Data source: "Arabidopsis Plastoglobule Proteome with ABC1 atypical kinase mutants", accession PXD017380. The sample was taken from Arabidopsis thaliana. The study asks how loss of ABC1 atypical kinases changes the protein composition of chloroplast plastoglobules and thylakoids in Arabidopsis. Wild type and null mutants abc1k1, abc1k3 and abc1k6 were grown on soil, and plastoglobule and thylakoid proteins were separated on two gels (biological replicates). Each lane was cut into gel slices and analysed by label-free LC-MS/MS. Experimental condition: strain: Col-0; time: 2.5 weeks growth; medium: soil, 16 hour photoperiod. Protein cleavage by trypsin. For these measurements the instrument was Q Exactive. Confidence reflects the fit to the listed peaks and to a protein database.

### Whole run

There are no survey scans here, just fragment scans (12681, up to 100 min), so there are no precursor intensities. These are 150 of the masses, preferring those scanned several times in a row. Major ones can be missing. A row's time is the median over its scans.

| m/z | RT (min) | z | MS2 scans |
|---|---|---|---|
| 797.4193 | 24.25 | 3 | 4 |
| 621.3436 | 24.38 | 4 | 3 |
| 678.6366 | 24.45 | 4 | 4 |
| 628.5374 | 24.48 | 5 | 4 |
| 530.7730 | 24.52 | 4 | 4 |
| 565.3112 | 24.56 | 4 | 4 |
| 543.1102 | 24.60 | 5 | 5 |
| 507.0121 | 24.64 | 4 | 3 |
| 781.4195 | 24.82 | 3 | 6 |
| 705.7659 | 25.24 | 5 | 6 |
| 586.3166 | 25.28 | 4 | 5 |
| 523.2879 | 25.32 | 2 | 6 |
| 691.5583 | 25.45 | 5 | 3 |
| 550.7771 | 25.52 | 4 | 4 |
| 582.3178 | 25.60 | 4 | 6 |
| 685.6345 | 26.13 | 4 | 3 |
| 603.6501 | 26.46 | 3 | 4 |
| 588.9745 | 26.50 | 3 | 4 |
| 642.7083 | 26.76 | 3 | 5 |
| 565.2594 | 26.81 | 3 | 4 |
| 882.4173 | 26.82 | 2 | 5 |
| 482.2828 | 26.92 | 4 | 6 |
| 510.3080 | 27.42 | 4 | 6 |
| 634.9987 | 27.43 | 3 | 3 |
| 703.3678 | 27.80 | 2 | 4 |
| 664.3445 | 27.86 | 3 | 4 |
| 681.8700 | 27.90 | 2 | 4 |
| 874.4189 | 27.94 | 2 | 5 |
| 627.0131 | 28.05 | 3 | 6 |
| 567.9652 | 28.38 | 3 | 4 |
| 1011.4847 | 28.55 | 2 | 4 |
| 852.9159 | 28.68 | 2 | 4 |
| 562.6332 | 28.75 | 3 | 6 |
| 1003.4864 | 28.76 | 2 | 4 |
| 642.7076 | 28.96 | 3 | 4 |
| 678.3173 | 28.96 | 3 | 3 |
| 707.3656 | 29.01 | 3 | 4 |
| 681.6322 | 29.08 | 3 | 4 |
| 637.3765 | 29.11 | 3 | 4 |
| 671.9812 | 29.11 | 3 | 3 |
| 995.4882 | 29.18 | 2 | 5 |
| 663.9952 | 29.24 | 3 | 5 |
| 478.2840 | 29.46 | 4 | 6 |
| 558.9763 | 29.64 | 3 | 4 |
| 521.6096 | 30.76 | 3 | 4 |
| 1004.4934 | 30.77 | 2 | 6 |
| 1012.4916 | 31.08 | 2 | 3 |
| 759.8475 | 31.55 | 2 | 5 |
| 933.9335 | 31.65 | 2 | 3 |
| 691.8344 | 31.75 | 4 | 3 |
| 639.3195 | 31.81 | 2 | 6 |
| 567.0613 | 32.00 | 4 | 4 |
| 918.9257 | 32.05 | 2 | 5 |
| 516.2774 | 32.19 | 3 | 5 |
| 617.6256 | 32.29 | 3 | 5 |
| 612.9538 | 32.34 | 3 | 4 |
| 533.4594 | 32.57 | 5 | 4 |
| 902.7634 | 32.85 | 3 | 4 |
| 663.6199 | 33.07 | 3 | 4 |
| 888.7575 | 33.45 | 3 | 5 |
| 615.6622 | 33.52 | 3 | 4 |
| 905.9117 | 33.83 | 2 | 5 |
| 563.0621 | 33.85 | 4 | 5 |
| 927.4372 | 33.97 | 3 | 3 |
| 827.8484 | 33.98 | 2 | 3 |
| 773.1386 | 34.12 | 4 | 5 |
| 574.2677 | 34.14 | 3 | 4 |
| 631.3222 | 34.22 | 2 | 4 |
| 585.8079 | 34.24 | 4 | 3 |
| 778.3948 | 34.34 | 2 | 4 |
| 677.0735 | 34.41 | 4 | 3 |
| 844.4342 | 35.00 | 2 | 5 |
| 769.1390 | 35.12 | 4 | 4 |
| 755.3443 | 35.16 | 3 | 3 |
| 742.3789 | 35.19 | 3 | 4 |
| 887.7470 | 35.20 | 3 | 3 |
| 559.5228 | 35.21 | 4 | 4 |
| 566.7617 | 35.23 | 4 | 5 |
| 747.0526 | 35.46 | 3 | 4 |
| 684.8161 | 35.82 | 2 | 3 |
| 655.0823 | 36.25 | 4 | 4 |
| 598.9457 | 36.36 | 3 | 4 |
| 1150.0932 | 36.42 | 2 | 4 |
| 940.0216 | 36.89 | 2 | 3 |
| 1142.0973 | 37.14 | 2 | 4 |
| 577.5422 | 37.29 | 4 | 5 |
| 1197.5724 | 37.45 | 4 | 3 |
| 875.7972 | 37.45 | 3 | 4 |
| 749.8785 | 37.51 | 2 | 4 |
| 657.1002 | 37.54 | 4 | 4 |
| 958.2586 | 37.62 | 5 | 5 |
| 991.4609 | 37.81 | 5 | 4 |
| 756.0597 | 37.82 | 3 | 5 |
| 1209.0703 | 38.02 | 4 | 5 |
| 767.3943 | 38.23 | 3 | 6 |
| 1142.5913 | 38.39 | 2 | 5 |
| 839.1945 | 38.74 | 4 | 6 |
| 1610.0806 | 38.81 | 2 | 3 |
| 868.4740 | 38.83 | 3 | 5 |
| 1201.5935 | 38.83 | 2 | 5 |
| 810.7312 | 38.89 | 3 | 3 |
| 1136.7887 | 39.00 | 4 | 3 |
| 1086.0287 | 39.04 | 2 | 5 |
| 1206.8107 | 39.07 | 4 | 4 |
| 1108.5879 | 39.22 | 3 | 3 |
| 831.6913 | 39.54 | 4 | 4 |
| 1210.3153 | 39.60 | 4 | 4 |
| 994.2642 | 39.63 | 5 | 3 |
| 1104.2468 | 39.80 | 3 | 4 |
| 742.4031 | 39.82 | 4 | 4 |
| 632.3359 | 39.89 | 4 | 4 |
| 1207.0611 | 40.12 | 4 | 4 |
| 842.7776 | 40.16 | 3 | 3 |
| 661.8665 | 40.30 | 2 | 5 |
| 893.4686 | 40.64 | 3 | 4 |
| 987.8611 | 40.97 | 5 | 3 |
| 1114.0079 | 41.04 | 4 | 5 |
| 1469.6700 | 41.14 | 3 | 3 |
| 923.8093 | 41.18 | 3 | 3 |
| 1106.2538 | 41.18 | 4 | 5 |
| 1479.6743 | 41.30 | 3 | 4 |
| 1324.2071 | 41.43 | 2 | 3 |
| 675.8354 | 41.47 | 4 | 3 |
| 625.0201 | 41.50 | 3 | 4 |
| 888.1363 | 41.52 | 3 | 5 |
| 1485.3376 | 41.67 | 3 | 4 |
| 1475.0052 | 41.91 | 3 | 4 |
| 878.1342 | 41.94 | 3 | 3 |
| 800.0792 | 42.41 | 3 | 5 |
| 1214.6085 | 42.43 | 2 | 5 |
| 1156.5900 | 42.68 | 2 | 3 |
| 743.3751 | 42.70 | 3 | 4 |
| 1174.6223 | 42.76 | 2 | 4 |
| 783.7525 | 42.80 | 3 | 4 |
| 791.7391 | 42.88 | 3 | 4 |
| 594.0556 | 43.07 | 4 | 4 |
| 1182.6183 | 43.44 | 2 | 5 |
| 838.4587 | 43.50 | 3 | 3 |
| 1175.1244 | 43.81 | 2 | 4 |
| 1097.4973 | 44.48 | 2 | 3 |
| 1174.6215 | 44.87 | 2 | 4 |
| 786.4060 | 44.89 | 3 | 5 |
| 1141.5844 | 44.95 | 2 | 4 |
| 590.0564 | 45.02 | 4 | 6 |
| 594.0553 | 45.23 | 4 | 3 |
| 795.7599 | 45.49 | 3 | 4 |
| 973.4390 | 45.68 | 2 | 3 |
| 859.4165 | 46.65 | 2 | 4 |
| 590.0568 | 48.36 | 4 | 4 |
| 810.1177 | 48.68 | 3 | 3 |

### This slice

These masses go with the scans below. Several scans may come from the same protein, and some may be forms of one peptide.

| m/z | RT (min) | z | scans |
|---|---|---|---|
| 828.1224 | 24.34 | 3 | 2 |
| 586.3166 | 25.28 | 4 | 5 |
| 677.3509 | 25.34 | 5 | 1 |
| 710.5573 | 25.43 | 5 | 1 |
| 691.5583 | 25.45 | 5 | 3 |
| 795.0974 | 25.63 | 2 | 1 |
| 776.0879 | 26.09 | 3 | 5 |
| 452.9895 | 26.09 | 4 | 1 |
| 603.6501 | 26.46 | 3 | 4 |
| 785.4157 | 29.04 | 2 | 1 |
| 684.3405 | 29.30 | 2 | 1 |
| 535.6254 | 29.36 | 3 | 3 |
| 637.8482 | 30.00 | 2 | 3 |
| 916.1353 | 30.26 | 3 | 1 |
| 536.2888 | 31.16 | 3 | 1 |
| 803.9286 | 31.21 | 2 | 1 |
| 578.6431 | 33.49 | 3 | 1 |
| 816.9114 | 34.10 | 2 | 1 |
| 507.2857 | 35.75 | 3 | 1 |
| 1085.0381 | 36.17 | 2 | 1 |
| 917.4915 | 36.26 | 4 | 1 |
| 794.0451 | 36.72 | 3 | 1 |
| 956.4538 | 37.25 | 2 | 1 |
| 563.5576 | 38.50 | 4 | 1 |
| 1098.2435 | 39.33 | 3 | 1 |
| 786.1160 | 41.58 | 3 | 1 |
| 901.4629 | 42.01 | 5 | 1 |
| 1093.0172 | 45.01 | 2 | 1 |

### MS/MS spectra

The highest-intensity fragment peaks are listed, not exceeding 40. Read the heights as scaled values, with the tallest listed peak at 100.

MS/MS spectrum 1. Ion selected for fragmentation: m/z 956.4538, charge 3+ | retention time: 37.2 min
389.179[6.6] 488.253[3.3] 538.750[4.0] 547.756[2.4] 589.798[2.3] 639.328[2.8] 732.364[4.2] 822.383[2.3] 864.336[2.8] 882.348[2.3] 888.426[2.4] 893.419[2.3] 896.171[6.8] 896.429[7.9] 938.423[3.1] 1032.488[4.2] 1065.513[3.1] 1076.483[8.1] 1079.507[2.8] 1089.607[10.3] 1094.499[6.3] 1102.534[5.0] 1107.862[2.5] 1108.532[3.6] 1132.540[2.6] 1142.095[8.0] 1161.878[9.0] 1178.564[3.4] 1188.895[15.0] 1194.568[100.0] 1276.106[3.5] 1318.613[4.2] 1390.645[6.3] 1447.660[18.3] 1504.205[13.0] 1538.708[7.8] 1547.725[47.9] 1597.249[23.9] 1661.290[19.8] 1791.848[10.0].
Sequences that fit: not identified

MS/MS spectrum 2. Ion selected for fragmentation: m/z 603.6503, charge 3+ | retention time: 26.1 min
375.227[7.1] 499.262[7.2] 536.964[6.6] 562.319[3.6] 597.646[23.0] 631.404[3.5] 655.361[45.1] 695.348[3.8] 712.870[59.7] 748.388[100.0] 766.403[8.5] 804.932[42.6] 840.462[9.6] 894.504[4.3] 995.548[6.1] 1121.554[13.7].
Sequences that fit: {"EALADGEKTKDYIVEK": "99%"}
Source protein: Protein COLD-REGULATED 15B, chloroplastic (COR15B, Q9SIN5)
Fragment matches: 375.227: y3, 766.403: y6, 894.504: y7, 995.548: y8, 562.319: y9++, 655.361: y11++, 712.870: y12++, 748.388: y13++, 499.262: y13+++, 804.932: y14++, 840.462: y15++, 597.646: prec-H2O+++

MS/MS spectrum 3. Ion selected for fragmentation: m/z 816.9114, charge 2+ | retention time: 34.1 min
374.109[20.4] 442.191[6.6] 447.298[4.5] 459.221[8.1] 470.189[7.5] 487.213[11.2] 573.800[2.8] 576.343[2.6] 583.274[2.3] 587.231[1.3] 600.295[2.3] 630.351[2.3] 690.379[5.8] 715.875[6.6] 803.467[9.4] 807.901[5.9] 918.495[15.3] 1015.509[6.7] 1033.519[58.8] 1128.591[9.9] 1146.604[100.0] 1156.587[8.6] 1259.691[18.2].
Sequences that fit: {"SDGNILDDLNEATKK": "99%"}
Source protein: Protein COLD-REGULATED 15B, chloroplastic (COR15B, Q9SIN5)
Fragment matches: 447.298: y4, 576.343: y5, 690.379: y6, 803.467: y7, 918.495: y8, 1033.519: y9, 1146.604: y10, 573.800: y10++, 1259.691: y11, 630.351: y11++, 715.875: y13++, 487.213: b5, 600.295: b6, 1015.509: y9-H2O, 1128.591: y10-H2O, 470.189: b5-NH3, 583.274: b6-NH3, 459.221: a5, 807.901: prec-H2O++

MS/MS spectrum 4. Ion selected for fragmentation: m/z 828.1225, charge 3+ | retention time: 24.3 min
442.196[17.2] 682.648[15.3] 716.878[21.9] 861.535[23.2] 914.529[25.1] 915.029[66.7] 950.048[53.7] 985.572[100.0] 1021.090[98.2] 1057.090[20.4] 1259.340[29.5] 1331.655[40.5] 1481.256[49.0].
Sequences that fit: {"DSPAAAAAPDGATATKPKPPPIGPKR": "60%"}
Source protein: Photosystem I reaction center subunit IV A, chloroplastic (PSAE1, Q9S831), if the peptide is right
Fragment matches: 861.535: y8, 914.529: y18++, 950.048: y19++, 985.572: y20++, 1021.090: y21++, 442.196: b5

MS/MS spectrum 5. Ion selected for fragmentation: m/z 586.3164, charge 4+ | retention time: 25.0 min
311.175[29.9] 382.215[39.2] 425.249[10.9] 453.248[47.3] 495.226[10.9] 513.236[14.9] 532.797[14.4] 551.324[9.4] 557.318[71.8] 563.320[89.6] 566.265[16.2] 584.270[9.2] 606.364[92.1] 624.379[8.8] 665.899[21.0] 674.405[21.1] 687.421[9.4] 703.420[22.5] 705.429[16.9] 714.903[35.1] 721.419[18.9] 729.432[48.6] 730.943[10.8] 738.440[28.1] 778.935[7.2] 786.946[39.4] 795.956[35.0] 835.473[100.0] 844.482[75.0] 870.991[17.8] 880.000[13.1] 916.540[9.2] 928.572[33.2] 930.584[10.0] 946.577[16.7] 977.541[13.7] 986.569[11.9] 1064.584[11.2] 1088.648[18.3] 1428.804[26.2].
Sequences that fit: {"DSPAAAAAPDGATATKPKPP[Oxidation]PIGPK": "10%", "DSPAAAAAPDGATATKPKPPP[Oxidation]IGPK": "10%", "DSPAAAAAPDGATATKPKPPPIGP[Oxidation]K": "10%"}
Source protein: Photosystem I reaction center subunit IV A, chloroplastic (PSAE1, Q9S831), if the peptide is right
Fragment matches for the leading candidate: 624.379: y6, 946.577: y9, 674.405: y13++, 738.440: y15++, 795.956: y16++, 844.482: y17++, 563.320: y17+++, 880.000: y18++, 986.569: y21++, 513.236: b6, 584.270: b7, 665.899: y13-NH3++, 729.432: y15-H2O++, 786.946: y16-H2O++, 835.473: y17-H2O++, 870.991: y18-H2O++, 977.541: y21-H2O++, 495.226: b6-H2O, 566.265: b7-H2O, 311.175: int(PAAA), 382.215: int(PAAAA), 453.248: int(PAAAAA)

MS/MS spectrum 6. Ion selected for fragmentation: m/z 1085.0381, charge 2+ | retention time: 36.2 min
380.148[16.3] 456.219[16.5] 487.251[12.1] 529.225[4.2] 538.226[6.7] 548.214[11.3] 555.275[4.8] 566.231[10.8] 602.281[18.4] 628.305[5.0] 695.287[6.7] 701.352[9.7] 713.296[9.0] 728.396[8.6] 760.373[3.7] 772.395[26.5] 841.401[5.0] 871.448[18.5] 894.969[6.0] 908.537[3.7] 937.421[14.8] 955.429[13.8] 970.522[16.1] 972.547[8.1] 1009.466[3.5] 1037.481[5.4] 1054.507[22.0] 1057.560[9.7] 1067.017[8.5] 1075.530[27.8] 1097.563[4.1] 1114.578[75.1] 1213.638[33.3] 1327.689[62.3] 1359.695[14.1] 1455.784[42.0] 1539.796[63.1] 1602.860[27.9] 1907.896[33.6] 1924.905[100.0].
Sequences that fit: {"ESYWFKNVGSVVAVDQDPK with an M+1 precursor": "99%"}
Source protein: Photosystem I reaction center subunit IV A, chloroplastic (PSAE1, Q9S831)
Fragment matches: 487.251: y4, 602.281: y5, 701.352: y6, 772.395: y7, 871.448: y8, 970.522: y9, 1057.560: y10, 1114.578: y11, 1213.638: y12, 1327.689: y13, 1455.784: y14, 728.396: y14++, 1602.860: y15, 894.969: y16++, 380.148: b3, 566.231: b4, 713.296: b5, 841.401: b6, 955.429: b7, 1054.507: b8, 1924.905: b17, 1097.563: y11-NH3, 548.214: b4-H2O, 695.287: b5-H2O, 937.421: b7-H2O, 1037.481: b8-NH3, 1907.896: b17-NH3, 1075.530: prec-H2O++

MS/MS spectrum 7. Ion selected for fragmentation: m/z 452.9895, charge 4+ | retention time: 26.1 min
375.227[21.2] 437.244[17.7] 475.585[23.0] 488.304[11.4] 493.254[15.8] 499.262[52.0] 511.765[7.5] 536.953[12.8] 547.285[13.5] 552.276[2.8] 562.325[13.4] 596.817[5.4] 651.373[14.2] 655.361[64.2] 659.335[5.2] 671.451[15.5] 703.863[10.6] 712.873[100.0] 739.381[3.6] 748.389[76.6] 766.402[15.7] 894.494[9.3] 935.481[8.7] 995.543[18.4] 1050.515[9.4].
Same neutral mass as scan 2, in a different charge state and at about the same time. Recurring here: that scan's y6, y7, y8, y9++, y11++, y12++, y13++ and y13+++.
Sequences that fit: {"EALADGEKTKDYIVEK": "99%"}
Source protein: Protein COLD-REGULATED 15B, chloroplastic (COR15B, Q9SIN5)
Fragment matches: 375.227: y3, 488.304: y4, 651.373: y5, 766.402: y6, 894.494: y7, 995.543: y8, 562.325: y9++, 655.361: y11++, 437.244: y11+++, 712.873: y12++, 475.585: y12+++, 748.389: y13++, 499.262: y13+++, 536.953: y14+++, 703.863: y12-H2O++, 739.381: y13-H2O++

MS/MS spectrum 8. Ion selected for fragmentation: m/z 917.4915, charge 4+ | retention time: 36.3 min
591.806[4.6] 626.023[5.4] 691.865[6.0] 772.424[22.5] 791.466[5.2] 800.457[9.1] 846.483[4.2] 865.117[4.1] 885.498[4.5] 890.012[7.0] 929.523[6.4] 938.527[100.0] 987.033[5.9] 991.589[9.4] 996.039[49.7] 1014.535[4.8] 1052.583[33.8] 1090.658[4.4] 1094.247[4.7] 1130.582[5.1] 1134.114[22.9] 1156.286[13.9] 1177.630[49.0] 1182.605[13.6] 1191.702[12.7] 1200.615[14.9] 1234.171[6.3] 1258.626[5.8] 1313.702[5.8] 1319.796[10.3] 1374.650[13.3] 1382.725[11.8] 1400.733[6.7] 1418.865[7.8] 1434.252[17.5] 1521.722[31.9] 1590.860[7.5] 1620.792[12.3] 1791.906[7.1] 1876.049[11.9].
Sequences that fit: no confident match

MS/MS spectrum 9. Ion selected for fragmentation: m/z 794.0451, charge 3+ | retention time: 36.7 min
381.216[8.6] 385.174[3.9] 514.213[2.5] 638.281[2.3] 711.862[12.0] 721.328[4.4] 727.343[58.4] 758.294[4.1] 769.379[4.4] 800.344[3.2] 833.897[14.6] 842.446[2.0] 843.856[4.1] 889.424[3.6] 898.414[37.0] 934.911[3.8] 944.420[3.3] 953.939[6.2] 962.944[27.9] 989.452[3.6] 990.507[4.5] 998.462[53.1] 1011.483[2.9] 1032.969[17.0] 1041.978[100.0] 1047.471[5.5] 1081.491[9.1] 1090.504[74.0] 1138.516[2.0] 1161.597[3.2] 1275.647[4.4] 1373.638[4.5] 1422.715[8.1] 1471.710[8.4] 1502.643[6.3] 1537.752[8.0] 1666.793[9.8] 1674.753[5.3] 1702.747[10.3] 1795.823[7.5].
Sequences that fit: {"SIPSAEEEDFNYRFNSISFK": "99%"}
Source protein: Photosystem II stability/assembly factor HCF136, chloroplastic (HCF136, O82660)
Fragment matches: 381.216: y3, 842.446: y7, 1161.597: y9, 1275.647: y10, 1422.715: y11, 711.862: y11++, 1537.752: y12, 769.379: y12++, 1666.793: y13, 833.897: y13++, 1795.823: y14, 898.414: y14++, 962.944: y15++, 998.462: y16++, 1041.978: y17++, 1090.504: y18++, 727.343: y18+++, 889.424: y14-H2O++, 953.939: y15-H2O++, 989.452: y16-H2O++, 1032.969: y17-H2O++, 1081.491: y18-H2O++, 1138.516: y19-NH3++, 934.911: b16-H2O++, 385.174: int(PSAE), 514.213: int(PSAEE)

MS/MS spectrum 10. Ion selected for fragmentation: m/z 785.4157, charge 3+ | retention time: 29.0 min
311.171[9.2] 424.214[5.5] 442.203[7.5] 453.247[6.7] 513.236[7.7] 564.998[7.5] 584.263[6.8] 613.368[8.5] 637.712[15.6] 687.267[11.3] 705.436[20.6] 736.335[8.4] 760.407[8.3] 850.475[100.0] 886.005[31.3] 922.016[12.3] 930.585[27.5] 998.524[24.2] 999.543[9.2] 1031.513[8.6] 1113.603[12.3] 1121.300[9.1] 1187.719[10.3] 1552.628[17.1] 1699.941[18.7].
Sequences that fit: {"DSPAAAAAPDGATATK[Formyl]PKPPPIGPK": "25%", "DSPAAAAAPDGATAT[Formyl]KPKPPPIGPK": "15%"}
Source protein: Photosystem I reaction center subunit IV A, chloroplastic (PSAE1, Q9S831), if the peptide is right
Fragment matches for the leading candidate: 705.436: y7, 930.585: y9, 1187.719: y11, 1699.941: y17, 850.475: y17++, 886.005: y18++, 442.203: b5, 513.236: b6, 584.263: b7, 311.171: int(PAAA), 453.247: int(PAAAAA)

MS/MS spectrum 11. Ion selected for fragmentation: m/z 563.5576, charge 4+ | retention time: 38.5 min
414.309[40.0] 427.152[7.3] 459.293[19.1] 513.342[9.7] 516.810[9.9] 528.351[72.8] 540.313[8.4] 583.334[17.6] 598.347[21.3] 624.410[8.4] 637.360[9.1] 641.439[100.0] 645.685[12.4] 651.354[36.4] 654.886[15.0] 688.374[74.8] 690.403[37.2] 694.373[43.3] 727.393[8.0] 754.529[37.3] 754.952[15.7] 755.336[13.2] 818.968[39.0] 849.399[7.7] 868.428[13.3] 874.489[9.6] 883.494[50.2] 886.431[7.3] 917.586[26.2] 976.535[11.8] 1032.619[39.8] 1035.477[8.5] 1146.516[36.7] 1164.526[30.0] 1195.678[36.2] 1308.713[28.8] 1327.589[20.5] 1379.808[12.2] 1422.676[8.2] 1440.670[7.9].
Sequences that fit: {"AVEWEEKALYDYLLNPK[Trimethyl]K": "80%", "AVEWEEKALYDYLLNPKK[Trimethyl]": "5%"}
Source protein: Cytochrome c-1 (CYTC-1, O23138)
Fragment matches for the leading candidate: 414.309: y3, 528.351: y4, 641.439: y5, 754.529: y6, 917.586: y7, 459.293: y7++, 1032.619: y8, 516.810: y8++, 1195.678: y9, 598.347: y9++, 654.886: y10++, 1379.808: y11, 690.403: y11++, 818.968: y13++, 883.494: y14++, 976.535: y15++, 651.354: y15+++, 694.373: y16+++, 727.393: y17+++, 624.410: y5-NH3, 874.489: y14-H2O++

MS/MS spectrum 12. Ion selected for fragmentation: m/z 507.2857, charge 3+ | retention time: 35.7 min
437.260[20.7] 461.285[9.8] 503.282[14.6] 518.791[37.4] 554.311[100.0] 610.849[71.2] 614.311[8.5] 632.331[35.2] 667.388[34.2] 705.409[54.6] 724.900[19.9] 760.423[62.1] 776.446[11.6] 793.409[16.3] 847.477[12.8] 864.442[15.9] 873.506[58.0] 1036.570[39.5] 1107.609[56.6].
Sequences that fit: {"ADLIAYLKESTAPK": "99%"}
Source protein: Cytochrome c-1 (CYTC-1, O23138)
Fragment matches: 503.282: y5, 632.331: y6, 873.506: y8, 437.260: y8++, 1036.570: y9, 518.791: y9++, 1107.609: y10, 554.311: y10++, 610.849: y11++, 667.388: y12++, 724.900: y13++, 760.423: b7, 614.311: y6-H2O

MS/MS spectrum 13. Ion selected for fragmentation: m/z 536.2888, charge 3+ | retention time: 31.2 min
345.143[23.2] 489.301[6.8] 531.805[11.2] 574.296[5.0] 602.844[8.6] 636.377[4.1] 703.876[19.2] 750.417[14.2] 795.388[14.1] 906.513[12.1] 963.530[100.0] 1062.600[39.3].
Sequences that fit: {"SISDAAVGGVNFVKDK": "99%"}
Source protein: Stress-induced protein KIN2 (KIN2, P31169)
Fragment matches: 489.301: y4, 636.377: y5, 750.417: y6, 906.513: y8, 963.530: y9, 1062.600: y10, 531.805: y10++, 602.844: y12++, 703.876: y14++, 345.143: int(SDAA)

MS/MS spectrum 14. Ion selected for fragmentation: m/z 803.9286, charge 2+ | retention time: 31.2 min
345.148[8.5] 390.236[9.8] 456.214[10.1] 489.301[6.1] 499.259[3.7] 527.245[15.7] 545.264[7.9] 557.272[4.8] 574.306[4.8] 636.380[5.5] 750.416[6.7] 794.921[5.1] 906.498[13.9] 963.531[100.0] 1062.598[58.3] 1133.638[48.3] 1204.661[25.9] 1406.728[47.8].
Same neutral mass as scan 13, in a different charge state and at about the same time. The peaks in common include that scan's y4, y5, y6, y8, y9 and y10.
Sequences that fit: {"SISDAAVGGVNFVKDK": "99%"}
Source protein: Stress-induced protein KIN2 (KIN2, P31169)
Fragment matches: 390.236: y3, 489.301: y4, 636.380: y5, 750.416: y6, 906.498: y8, 963.531: y9, 1062.598: y10, 1133.638: y11, 1204.661: y12, 1406.728: y14, 545.264: b6, 456.214: b5-H2O, 527.245: b6-H2O, 794.921: prec-H2O++

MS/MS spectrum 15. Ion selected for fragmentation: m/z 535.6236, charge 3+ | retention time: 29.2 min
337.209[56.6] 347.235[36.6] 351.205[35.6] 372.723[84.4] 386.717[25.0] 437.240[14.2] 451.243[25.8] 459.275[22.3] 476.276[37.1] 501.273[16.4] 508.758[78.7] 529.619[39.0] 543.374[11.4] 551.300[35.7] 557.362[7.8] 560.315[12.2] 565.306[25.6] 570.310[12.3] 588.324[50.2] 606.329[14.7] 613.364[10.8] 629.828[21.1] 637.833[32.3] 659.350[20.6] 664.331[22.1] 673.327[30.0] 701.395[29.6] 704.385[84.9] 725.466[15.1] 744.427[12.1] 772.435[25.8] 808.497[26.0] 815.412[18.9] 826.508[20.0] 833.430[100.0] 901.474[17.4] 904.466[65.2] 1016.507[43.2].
Sequences that fit: {"SSRKELAEDIESLK": "99%"}
Source protein: Protein CURVATURE THYLAKOID 1A, chloroplastic (CURT1A, O04616)
Fragment matches: 347.235: y3, 476.276: y4, 704.385: y6, 833.430: y7, 904.466: y8, 637.833: y11++, 459.275: b4, 588.324: b5, 701.395: b6, 351.205: b6++, 772.435: b7, 386.717: b7++, 901.474: b8, 451.243: b8++, 1016.507: b9, 508.758: b9++, 565.306: b10++, 629.828: b11++, 673.327: b12++, 815.412: y7-H2O, 570.310: b5-H2O, 664.331: b12-H2O++, 560.315: a5, 529.619: prec-H2O+++

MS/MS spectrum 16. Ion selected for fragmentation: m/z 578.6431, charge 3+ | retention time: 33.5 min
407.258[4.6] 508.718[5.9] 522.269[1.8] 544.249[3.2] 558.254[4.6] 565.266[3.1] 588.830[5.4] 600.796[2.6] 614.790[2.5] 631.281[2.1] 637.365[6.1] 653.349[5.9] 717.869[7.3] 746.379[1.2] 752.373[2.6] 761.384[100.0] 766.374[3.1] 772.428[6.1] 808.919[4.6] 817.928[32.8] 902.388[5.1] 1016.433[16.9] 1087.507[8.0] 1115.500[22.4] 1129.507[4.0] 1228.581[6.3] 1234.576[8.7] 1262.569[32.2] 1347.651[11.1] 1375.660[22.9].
Sequences that fit: {"VLSEEERAAENVFIK": "99%"}
Source protein: Uncharacterized protein At2g27730, mitochondrial (At2g27730, Q9ZUX4)
Fragment matches: 407.258: y3, 588.830: y10++, 653.349: y11++, 717.869: y12++, 761.384: y13++, 817.928: y14++, 1228.581: b11, 614.790: b11++, 752.373: y13-H2O++, 808.919: y14-H2O++

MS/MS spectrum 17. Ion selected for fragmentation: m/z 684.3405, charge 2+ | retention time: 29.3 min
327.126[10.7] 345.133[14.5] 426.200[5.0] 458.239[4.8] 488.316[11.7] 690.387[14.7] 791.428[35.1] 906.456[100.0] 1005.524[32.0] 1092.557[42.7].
Sequences that fit: {"SSTSVDTSDSLLR": "99%"}
Source protein: hypothetical protein (AT9943_LOCUS21057, A0A7G2FHN1)
Fragment matches: 488.316: y4, 690.387: y6, 791.428: y7, 906.456: y8, 1005.524: y9, 1092.557: y10

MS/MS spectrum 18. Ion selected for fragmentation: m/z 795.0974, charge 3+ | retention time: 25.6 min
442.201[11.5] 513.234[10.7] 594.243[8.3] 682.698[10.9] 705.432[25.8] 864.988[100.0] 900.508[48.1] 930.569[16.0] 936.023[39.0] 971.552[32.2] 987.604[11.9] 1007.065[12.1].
Sequences that fit: {"DSPAAAAAPDGATATKPK[Carbamidomethyl]PPPIGPK": "20%", "DSPAAAAAPDGATATK[Carbamidomethyl]PKPPPIGPK": "15%"}
Source protein: Photosystem I reaction center subunit IV A, chloroplastic (PSAE1, Q9S831), if the peptide is right
Fragment matches for the leading candidate: 705.432: y7, 987.604: y9, 864.988: y17++, 900.508: y18++, 936.023: y19++, 971.552: y20++, 1007.065: y21++, 442.201: b5, 513.234: b6

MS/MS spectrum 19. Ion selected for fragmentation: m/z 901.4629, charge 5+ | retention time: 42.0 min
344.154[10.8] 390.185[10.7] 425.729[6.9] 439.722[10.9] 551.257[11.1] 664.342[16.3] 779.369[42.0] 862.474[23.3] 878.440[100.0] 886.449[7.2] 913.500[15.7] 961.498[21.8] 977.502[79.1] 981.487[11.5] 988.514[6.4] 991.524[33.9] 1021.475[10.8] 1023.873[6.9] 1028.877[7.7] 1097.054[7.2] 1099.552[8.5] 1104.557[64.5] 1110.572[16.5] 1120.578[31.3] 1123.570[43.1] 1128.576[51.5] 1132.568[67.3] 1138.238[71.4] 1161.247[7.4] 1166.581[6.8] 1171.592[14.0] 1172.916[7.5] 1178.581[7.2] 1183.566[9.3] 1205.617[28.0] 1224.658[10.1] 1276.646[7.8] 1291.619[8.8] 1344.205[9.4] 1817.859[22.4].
Sequences that fit: {"LGEHNIDVLEGNEQFINAAKIITHPNFNGNT[Formyl]LDNDIMLIK": "20%", "LGEHNIDVLEGNEQFINAAKIIT[Formyl]HPNFNGNTLDNDIMLIK": "15%"}
Source protein: Trypsin (P00761, Sus scrofa), a common contaminant, if the peptide is right
Fragment matches for the leading candidate: 961.498: y8, 1099.552: y19++, 1128.576: y30+++, 1171.592: y31+++, 551.257: b5, 664.342: b6, 779.369: b7, 390.185: b7++, 878.440: b8, 439.722: b8++, 991.524: b9, 1120.578: b10, 1291.619: b12, 1097.054: b20++

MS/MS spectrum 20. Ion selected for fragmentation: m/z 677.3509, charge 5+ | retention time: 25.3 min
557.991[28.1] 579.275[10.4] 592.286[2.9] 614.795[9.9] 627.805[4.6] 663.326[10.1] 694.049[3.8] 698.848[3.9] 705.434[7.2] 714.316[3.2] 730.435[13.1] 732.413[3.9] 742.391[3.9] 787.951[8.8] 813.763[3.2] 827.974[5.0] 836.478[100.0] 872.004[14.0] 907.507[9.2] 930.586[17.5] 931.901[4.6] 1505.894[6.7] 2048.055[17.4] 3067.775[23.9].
Sequences that fit: {"EDPAPASSSSKDSPAAAAAPDGATATKPKPPPIGPK": "60%"}
Source protein: Photosystem I reaction center subunit IV A, chloroplastic (PSAE1, Q9S831), if the peptide is right
Fragment matches: 705.434: y7, 930.586: y9, 730.435: y15++, 787.951: y16++, 836.478: y17++, 557.991: y17+++, 872.004: y18++, 907.507: y19++, 714.316: b15++, 827.974: y17-NH3++

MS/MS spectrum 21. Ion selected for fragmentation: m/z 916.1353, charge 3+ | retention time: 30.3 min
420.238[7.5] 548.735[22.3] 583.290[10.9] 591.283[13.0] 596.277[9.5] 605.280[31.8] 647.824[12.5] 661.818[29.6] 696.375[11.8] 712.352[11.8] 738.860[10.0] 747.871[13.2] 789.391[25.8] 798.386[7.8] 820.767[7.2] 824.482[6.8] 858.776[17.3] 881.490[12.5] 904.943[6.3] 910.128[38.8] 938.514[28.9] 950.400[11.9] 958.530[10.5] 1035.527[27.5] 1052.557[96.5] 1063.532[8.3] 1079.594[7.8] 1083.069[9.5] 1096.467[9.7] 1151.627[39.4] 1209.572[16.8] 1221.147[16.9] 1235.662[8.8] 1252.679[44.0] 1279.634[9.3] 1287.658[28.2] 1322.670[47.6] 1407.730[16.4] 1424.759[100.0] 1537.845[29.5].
Sequences that fit: {"TADGDEGGKHQLITATVNGGKLYIC[Carbamidomethyl]K": "99%"}
Source protein: Oxygen-evolving enhancer protein 2-1, chloroplastic (PSBP1, Q42029) (or a close relative)
Fragment matches: 583.290: y4, 696.375: y5, 824.482: y6, 881.490: y7, 938.514: y8, 1052.557: y9, 1151.627: y10, 1252.679: y11, 1424.759: y13, 1537.845: y14, 958.530: y17++, 1079.594: y20++, 1287.658: y24++, 858.776: y24+++, 1096.467: b11, 548.735: b11++, 605.280: b12++, 661.818: b13++, 712.352: b14++, 747.871: b15++, 798.386: b16++, 904.943: b18++, 1035.527: y9-NH3, 1235.662: y11-NH3, 1407.730: y13-NH3, 1221.147: y23-H2O++, 950.400: b10-H2O, 596.277: b12-H2O++, 738.860: b15-H2O++, 789.391: b16-H2O++, 910.128: prec-H2O+++

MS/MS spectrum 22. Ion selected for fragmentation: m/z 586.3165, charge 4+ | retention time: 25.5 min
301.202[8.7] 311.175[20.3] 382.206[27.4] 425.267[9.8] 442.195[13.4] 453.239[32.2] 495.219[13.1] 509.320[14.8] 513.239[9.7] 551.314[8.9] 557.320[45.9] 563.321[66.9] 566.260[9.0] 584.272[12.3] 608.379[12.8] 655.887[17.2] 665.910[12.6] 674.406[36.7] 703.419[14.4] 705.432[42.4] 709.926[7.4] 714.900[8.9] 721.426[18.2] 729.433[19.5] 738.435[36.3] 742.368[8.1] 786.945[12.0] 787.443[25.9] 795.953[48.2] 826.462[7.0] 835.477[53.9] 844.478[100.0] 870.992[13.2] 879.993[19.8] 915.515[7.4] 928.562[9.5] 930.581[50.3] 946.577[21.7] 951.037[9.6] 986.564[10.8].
Sequences that fit: {"DSPAAAAAPDGATATKPKP[Oxidation]PPIGPK": "50%", "DSPAAAAAPDGATATKP[Oxidation]KPPPIGPK": "15%"}
Source protein: Photosystem I reaction center subunit IV A, chloroplastic (PSAE1, Q9S831), if the peptide is right
Fragment matches for the leading candidate: 608.379: y6, 721.426: y7, 425.267: y8++, 946.577: y9, 674.406: y13++, 709.926: y14++, 738.435: y15++, 795.953: y16++, 844.478: y17++, 563.321: y17+++, 879.993: y18++, 915.515: y19++, 951.037: y20++, 986.564: y21++, 442.195: b5, 513.239: b6, 584.272: b7, 729.433: y15-H2O++, 786.945: y16-H2O++, 787.443: y16-NH3++, 835.477: y17-H2O++, 870.992: y18-H2O++, 495.219: b6-H2O, 566.260: b7-H2O, 311.175: int(PAAA)

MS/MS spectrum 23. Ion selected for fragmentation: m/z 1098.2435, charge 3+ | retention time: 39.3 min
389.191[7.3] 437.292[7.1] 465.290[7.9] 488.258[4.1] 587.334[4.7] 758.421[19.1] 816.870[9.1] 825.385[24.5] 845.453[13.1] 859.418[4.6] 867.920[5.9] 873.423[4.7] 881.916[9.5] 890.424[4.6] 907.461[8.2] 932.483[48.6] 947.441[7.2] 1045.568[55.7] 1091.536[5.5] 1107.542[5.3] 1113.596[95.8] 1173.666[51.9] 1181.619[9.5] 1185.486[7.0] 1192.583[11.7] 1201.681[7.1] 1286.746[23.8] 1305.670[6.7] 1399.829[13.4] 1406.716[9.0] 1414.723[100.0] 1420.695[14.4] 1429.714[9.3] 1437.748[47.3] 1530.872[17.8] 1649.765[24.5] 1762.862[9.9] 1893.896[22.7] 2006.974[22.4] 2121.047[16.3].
Sequences that fit: {"IITHPNFNGN[Ammonia-loss]TLDNDIMLIKLSSPATLNSR": "15%", "IITHPN[Ammonia-loss]FNGNTLDNDIMLIKLSSPATLNSR": "10%", "IITHPNFN[Ammonia-loss]GNTLDNDIMLIKLSSPATLNSR": "10%"}
Source protein: Trypsin (P00761, Sus scrofa), a common contaminant, if the peptide is right
Fragment matches for the leading candidate: 758.421: y7, 845.453: y8, 932.483: y9, 1045.568: y10, 1173.666: y11, 587.334: y11++, 1286.746: y12, 1399.829: y13, 1530.872: y14, 1414.723: y26++, 465.290: b4, 1091.536: b10, 1192.583: b11, 1305.670: b12, 1420.695: b13, 1649.765: b15, 825.385: b15++, 1762.862: b16, 881.916: b16++, 1893.896: b17, 947.441: b17++, 2006.974: b18, 816.870: b15-NH3++, 873.423: b16-NH3++, 437.292: a4

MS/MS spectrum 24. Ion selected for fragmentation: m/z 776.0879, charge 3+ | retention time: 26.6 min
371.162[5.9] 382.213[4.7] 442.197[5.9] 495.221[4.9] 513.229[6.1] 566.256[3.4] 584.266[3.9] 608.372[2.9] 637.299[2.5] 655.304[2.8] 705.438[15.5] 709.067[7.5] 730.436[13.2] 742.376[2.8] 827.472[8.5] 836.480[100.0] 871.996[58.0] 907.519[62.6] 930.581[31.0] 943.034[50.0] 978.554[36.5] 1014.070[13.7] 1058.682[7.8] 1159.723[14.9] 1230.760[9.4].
Sequences that fit: {"DSPAAAAAPDGATATKPKPPPIGPK": "99%"}
Source protein: Photosystem I reaction center subunit IV A, chloroplastic (PSAE1, Q9S831)
Fragment matches: 608.372: y6, 705.438: y7, 930.581: y9, 1058.682: y10, 1159.723: y11, 1230.760: y12, 730.436: y15++, 836.480: y17++, 871.996: y18++, 907.519: y19++, 943.034: y20++, 978.554: y21++, 1014.070: y22++, 371.162: b4, 442.197: b5, 513.229: b6, 584.266: b7, 655.304: b8, 827.472: y17-H2O++, 495.221: b6-H2O, 566.256: b7-H2O, 637.299: b8-H2O, 382.213: int(PAAAA)

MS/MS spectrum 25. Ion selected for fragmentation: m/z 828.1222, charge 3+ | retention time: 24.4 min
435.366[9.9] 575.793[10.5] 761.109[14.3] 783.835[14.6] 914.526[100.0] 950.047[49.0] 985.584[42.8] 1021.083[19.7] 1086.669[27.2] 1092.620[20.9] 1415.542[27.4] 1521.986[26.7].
Relative to scan 24, this peptide measures about 156.10 Da heavier. Moved by the same mass, divided by the ion's charge: scan 24's y9 to 1086.669 (y10 here), y17++ to 914.526 (y18++ here), y18++ to 950.047 (y19++ here), y20++ to 1021.083 (y21++ here).
Sequences that fit: {"DSPAAAAAPDGATATKPKPPPIGPKR": "60%"}
Source protein: Photosystem I reaction center subunit IV A, chloroplastic (PSAE1, Q9S831), if the peptide is right
Fragment matches: 1086.669: y10, 914.526: y18++, 950.047: y19++, 1021.083: y21++

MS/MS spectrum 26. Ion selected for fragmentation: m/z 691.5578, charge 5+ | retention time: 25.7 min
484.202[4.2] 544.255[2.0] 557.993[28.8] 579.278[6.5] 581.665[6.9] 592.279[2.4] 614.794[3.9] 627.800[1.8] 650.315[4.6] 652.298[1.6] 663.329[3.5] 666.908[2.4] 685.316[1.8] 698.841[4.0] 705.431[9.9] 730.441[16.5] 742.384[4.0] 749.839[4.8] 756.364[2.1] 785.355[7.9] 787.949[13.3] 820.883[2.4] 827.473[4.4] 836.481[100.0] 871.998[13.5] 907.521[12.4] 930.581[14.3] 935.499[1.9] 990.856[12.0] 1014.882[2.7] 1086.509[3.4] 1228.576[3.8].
Relative to scan 24, the neutral mass is about 1127.51 Da heavier. Recurring here: that scan's y7, y9, y15++, y17++, y18++ and y19++.
Sequences that fit: {"AEDPAPASSSSKDSPAAAAAPDGATATKPKPPPIGPK": "90%"}
Source protein: Photosystem I reaction center subunit IV A, chloroplastic (PSAE1, Q9S831)
Fragment matches: 705.431: y7, 930.581: y9, 730.441: y15++, 787.949: y16++, 836.481: y17++, 557.993: y17+++, 871.998: y18++, 581.665: y18+++, 907.521: y19++, 990.856: y32+++, 484.202: b5, 652.298: b7, 749.839: b16++, 785.355: b17++, 820.883: b18++, 827.473: y17-H2O++

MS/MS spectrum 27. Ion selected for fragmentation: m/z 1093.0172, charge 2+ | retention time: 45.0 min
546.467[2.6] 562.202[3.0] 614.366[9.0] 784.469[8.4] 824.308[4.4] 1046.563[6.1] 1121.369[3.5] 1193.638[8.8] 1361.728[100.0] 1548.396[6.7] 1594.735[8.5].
Sequences that fit: unassigned

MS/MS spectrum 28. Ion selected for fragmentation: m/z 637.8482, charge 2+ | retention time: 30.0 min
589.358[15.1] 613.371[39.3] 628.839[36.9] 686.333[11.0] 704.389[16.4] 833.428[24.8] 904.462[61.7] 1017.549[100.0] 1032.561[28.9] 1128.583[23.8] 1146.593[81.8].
Compared with scan 15, the neutral mass is about 330.17 Da lighter. Shared peaks include that scan's y6, y7 and y8. Shifted by that mass: that scan's b9 to 686.333 (b6 here).
Sequences that fit: {"KELAEDIESLK": "99%"}
Source protein: Protein CURVATURE THYLAKOID 1A, chloroplastic (CURT1A, O04616)
Fragment matches: 589.358: y5, 704.389: y6, 833.428: y7, 904.462: y8, 1017.549: y9, 1146.593: y10, 686.333: b6, 1128.583: b10, 628.839: prec-H2O++

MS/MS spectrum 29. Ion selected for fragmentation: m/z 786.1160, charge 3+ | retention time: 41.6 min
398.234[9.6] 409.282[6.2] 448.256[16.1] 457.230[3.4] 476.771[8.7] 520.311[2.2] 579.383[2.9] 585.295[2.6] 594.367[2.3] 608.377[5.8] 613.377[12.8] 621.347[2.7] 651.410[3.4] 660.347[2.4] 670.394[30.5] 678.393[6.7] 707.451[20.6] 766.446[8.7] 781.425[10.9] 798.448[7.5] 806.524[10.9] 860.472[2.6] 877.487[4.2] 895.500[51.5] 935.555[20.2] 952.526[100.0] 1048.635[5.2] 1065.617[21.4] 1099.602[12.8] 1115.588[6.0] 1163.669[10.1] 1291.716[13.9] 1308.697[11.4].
Sequences that fit: {"LGVQPLVVELDQLGPQGPQLQK": "99%"}
Source protein: Glutaredoxin-C5, chloroplastic (GRXC5, Q8GWS0)
Fragment matches: 613.377: y5, 670.394: y6, 798.448: y7, 895.500: y8, 448.256: y8++, 952.526: y9, 476.771: y9++, 1065.617: y10, 1308.697: y12, 398.234: b4, 608.377: b6, 707.451: b7, 806.524: b8, 935.555: b9, 1048.635: b10, 1163.669: b11, 1291.716: b12, 781.425: y7-NH3, 409.282: int(PLVV), 457.230: int(VELD), 651.410: int(PLVVEL)

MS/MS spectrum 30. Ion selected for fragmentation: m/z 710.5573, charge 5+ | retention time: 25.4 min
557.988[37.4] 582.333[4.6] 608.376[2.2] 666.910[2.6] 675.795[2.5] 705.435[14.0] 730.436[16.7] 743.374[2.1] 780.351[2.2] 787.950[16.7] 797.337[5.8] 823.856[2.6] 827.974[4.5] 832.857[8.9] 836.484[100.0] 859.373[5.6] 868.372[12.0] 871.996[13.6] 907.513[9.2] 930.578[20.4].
Sequences that fit: {"AAEDPAPASSSSKDSPAAAAAPDGATATKPKPPPIGPK, carrying an aluminium ion in place of three protons (+23.958 Da) at an undetermined site": "40%"}
Source protein: Photosystem I reaction center subunit IV A, chloroplastic (PSAE1, Q9S831), if the peptide is right
Fragment matches: 608.376: y6, 705.435: y7, 930.578: y9, 730.436: y15++, 787.950: y16++, 836.484: y17++, 557.988: y17+++, 871.996: y18++, 907.513: y19++, 797.337: b17++, 832.857: b18++, 868.372: b19++, 823.856: b18-H2O++, 859.373: b19-H2O++

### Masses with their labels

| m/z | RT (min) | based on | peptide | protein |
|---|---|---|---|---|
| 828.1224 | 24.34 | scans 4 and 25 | DSPAAAAAPDGATATKPKPPPIGPKR (uncertain) | PSAE1, if the peptide is right |
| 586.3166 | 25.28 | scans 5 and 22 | DSPAAAAAPDGATATKPKP[Oxidation]PPIGPK (only a guess) | PSAE1, if the peptide is right |
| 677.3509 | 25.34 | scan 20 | EDPAPASSSSKDSPAAAAAPDGATATKPKPPPIGPK (uncertain) | PSAE1, if the peptide is right |
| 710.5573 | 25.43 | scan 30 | AAEDPAPASSSSKDSPAAAAAPDGATATKPKPPPIGPK + an aluminium ion in place of three protons (+23.958 Da) (site open) (only a guess) | PSAE1, if the peptide is right |
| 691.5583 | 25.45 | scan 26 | AEDPAPASSSSKDSPAAAAAPDGATATKPKPPPIGPK | PSAE1 |
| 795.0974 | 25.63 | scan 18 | DSPAAAAAPDGATATKPK[Carbamidomethyl]PPPIGPK (only a guess) | PSAE1, if the peptide is right |
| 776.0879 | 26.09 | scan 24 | DSPAAAAAPDGATATKPKPPPIGPK | PSAE1 |
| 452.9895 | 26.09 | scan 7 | EALADGEKTKDYIVEK | COR15B |
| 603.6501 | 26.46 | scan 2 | EALADGEKTKDYIVEK | COR15B |
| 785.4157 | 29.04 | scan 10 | DSPAAAAAPDGATATK[Formyl]PKPPPIGPK (only a guess) | PSAE1, if the peptide is right |
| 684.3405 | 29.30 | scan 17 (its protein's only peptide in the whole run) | SSTSVDTSDSLLR | hypothetical protein (A0A7G2FHN1) (rests on one peptide) |
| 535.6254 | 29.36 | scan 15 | SSRKELAEDIESLK | CURT1A |
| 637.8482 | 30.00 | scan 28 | KELAEDIESLK | CURT1A |
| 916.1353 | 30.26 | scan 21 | TADGDEGGKHQLITATVNGGKLYIC[Carbamidomethyl]K | PSBP1 (or a close relative) |
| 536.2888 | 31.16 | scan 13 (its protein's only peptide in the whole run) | SISDAAVGGVNFVKDK | KIN2 (rests on one peptide) |
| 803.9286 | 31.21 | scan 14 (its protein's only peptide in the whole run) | SISDAAVGGVNFVKDK | KIN2 (rests on one peptide) |
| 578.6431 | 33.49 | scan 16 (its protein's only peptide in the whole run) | VLSEEERAAENVFIK | At2g27730 (rests on one peptide) |
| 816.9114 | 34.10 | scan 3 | SDGNILDDLNEATKK | COR15B |
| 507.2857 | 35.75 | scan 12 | ADLIAYLKESTAPK | CYTC-1 |
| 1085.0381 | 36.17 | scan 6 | ESYWFKNVGSVVAVDQDPK with an M+1 precursor | PSAE1 |
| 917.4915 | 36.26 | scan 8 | unlabelled | - |
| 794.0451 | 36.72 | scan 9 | SIPSAEEEDFNYRFNSISFK | HCF136 |
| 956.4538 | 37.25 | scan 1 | unlabelled | - |
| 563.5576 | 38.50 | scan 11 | AVEWEEKALYDYLLNPK[Trimethyl]K (site uncertain) | CYTC-1 |
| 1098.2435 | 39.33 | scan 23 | IITHPNFNGN[Ammonia-loss]TLDNDIMLIKLSSPATLNSR (only a guess) | Trypsin (P00761) of Sus scrofa, a contaminant, if the peptide is right |
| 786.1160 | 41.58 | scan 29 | LGVQPLVVELDQLGPQGPQLQK | GRXC5 |
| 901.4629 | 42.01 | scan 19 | LGEHNIDVLEGNEQFINAAKIITHPNFNGNT[Formyl]LDNDIMLIK (only a guess) | Trypsin (P00761) of Sus scrofa, a contaminant, if the peptide is right |
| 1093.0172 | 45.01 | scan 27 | unlabelled | - |

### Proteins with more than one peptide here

- Scans 2, 3 and 7: 2 peptides of Protein COLD-REGULATED 15B, chloroplastic (COR15B, Q9SIN5). These scans cover residues 54-68 and 79-94 of its 141 residues.
- Scans 6, 24 and 26: 3 peptides of Photosystem I reaction center subunit IV A, chloroplastic (PSAE1, Q9S831). These scans cover residues 46-82 and 93-111 of its 143 residues. Scans 4, 5, 10, 18, 20, 22, 25 and 30 may belong here too.
- Scans 11 and 12: 2 peptides of Cytochrome c-1 (CYTC-1, O23138). These scans cover residues 65-82 and 101-114 of its 114 residues.
- Scans 15 and 28: 2 peptides of Protein CURVATURE THYLAKOID 1A, chloroplastic (CURT1A, O04616). These scans cover residues 144-157 of its 164 residues.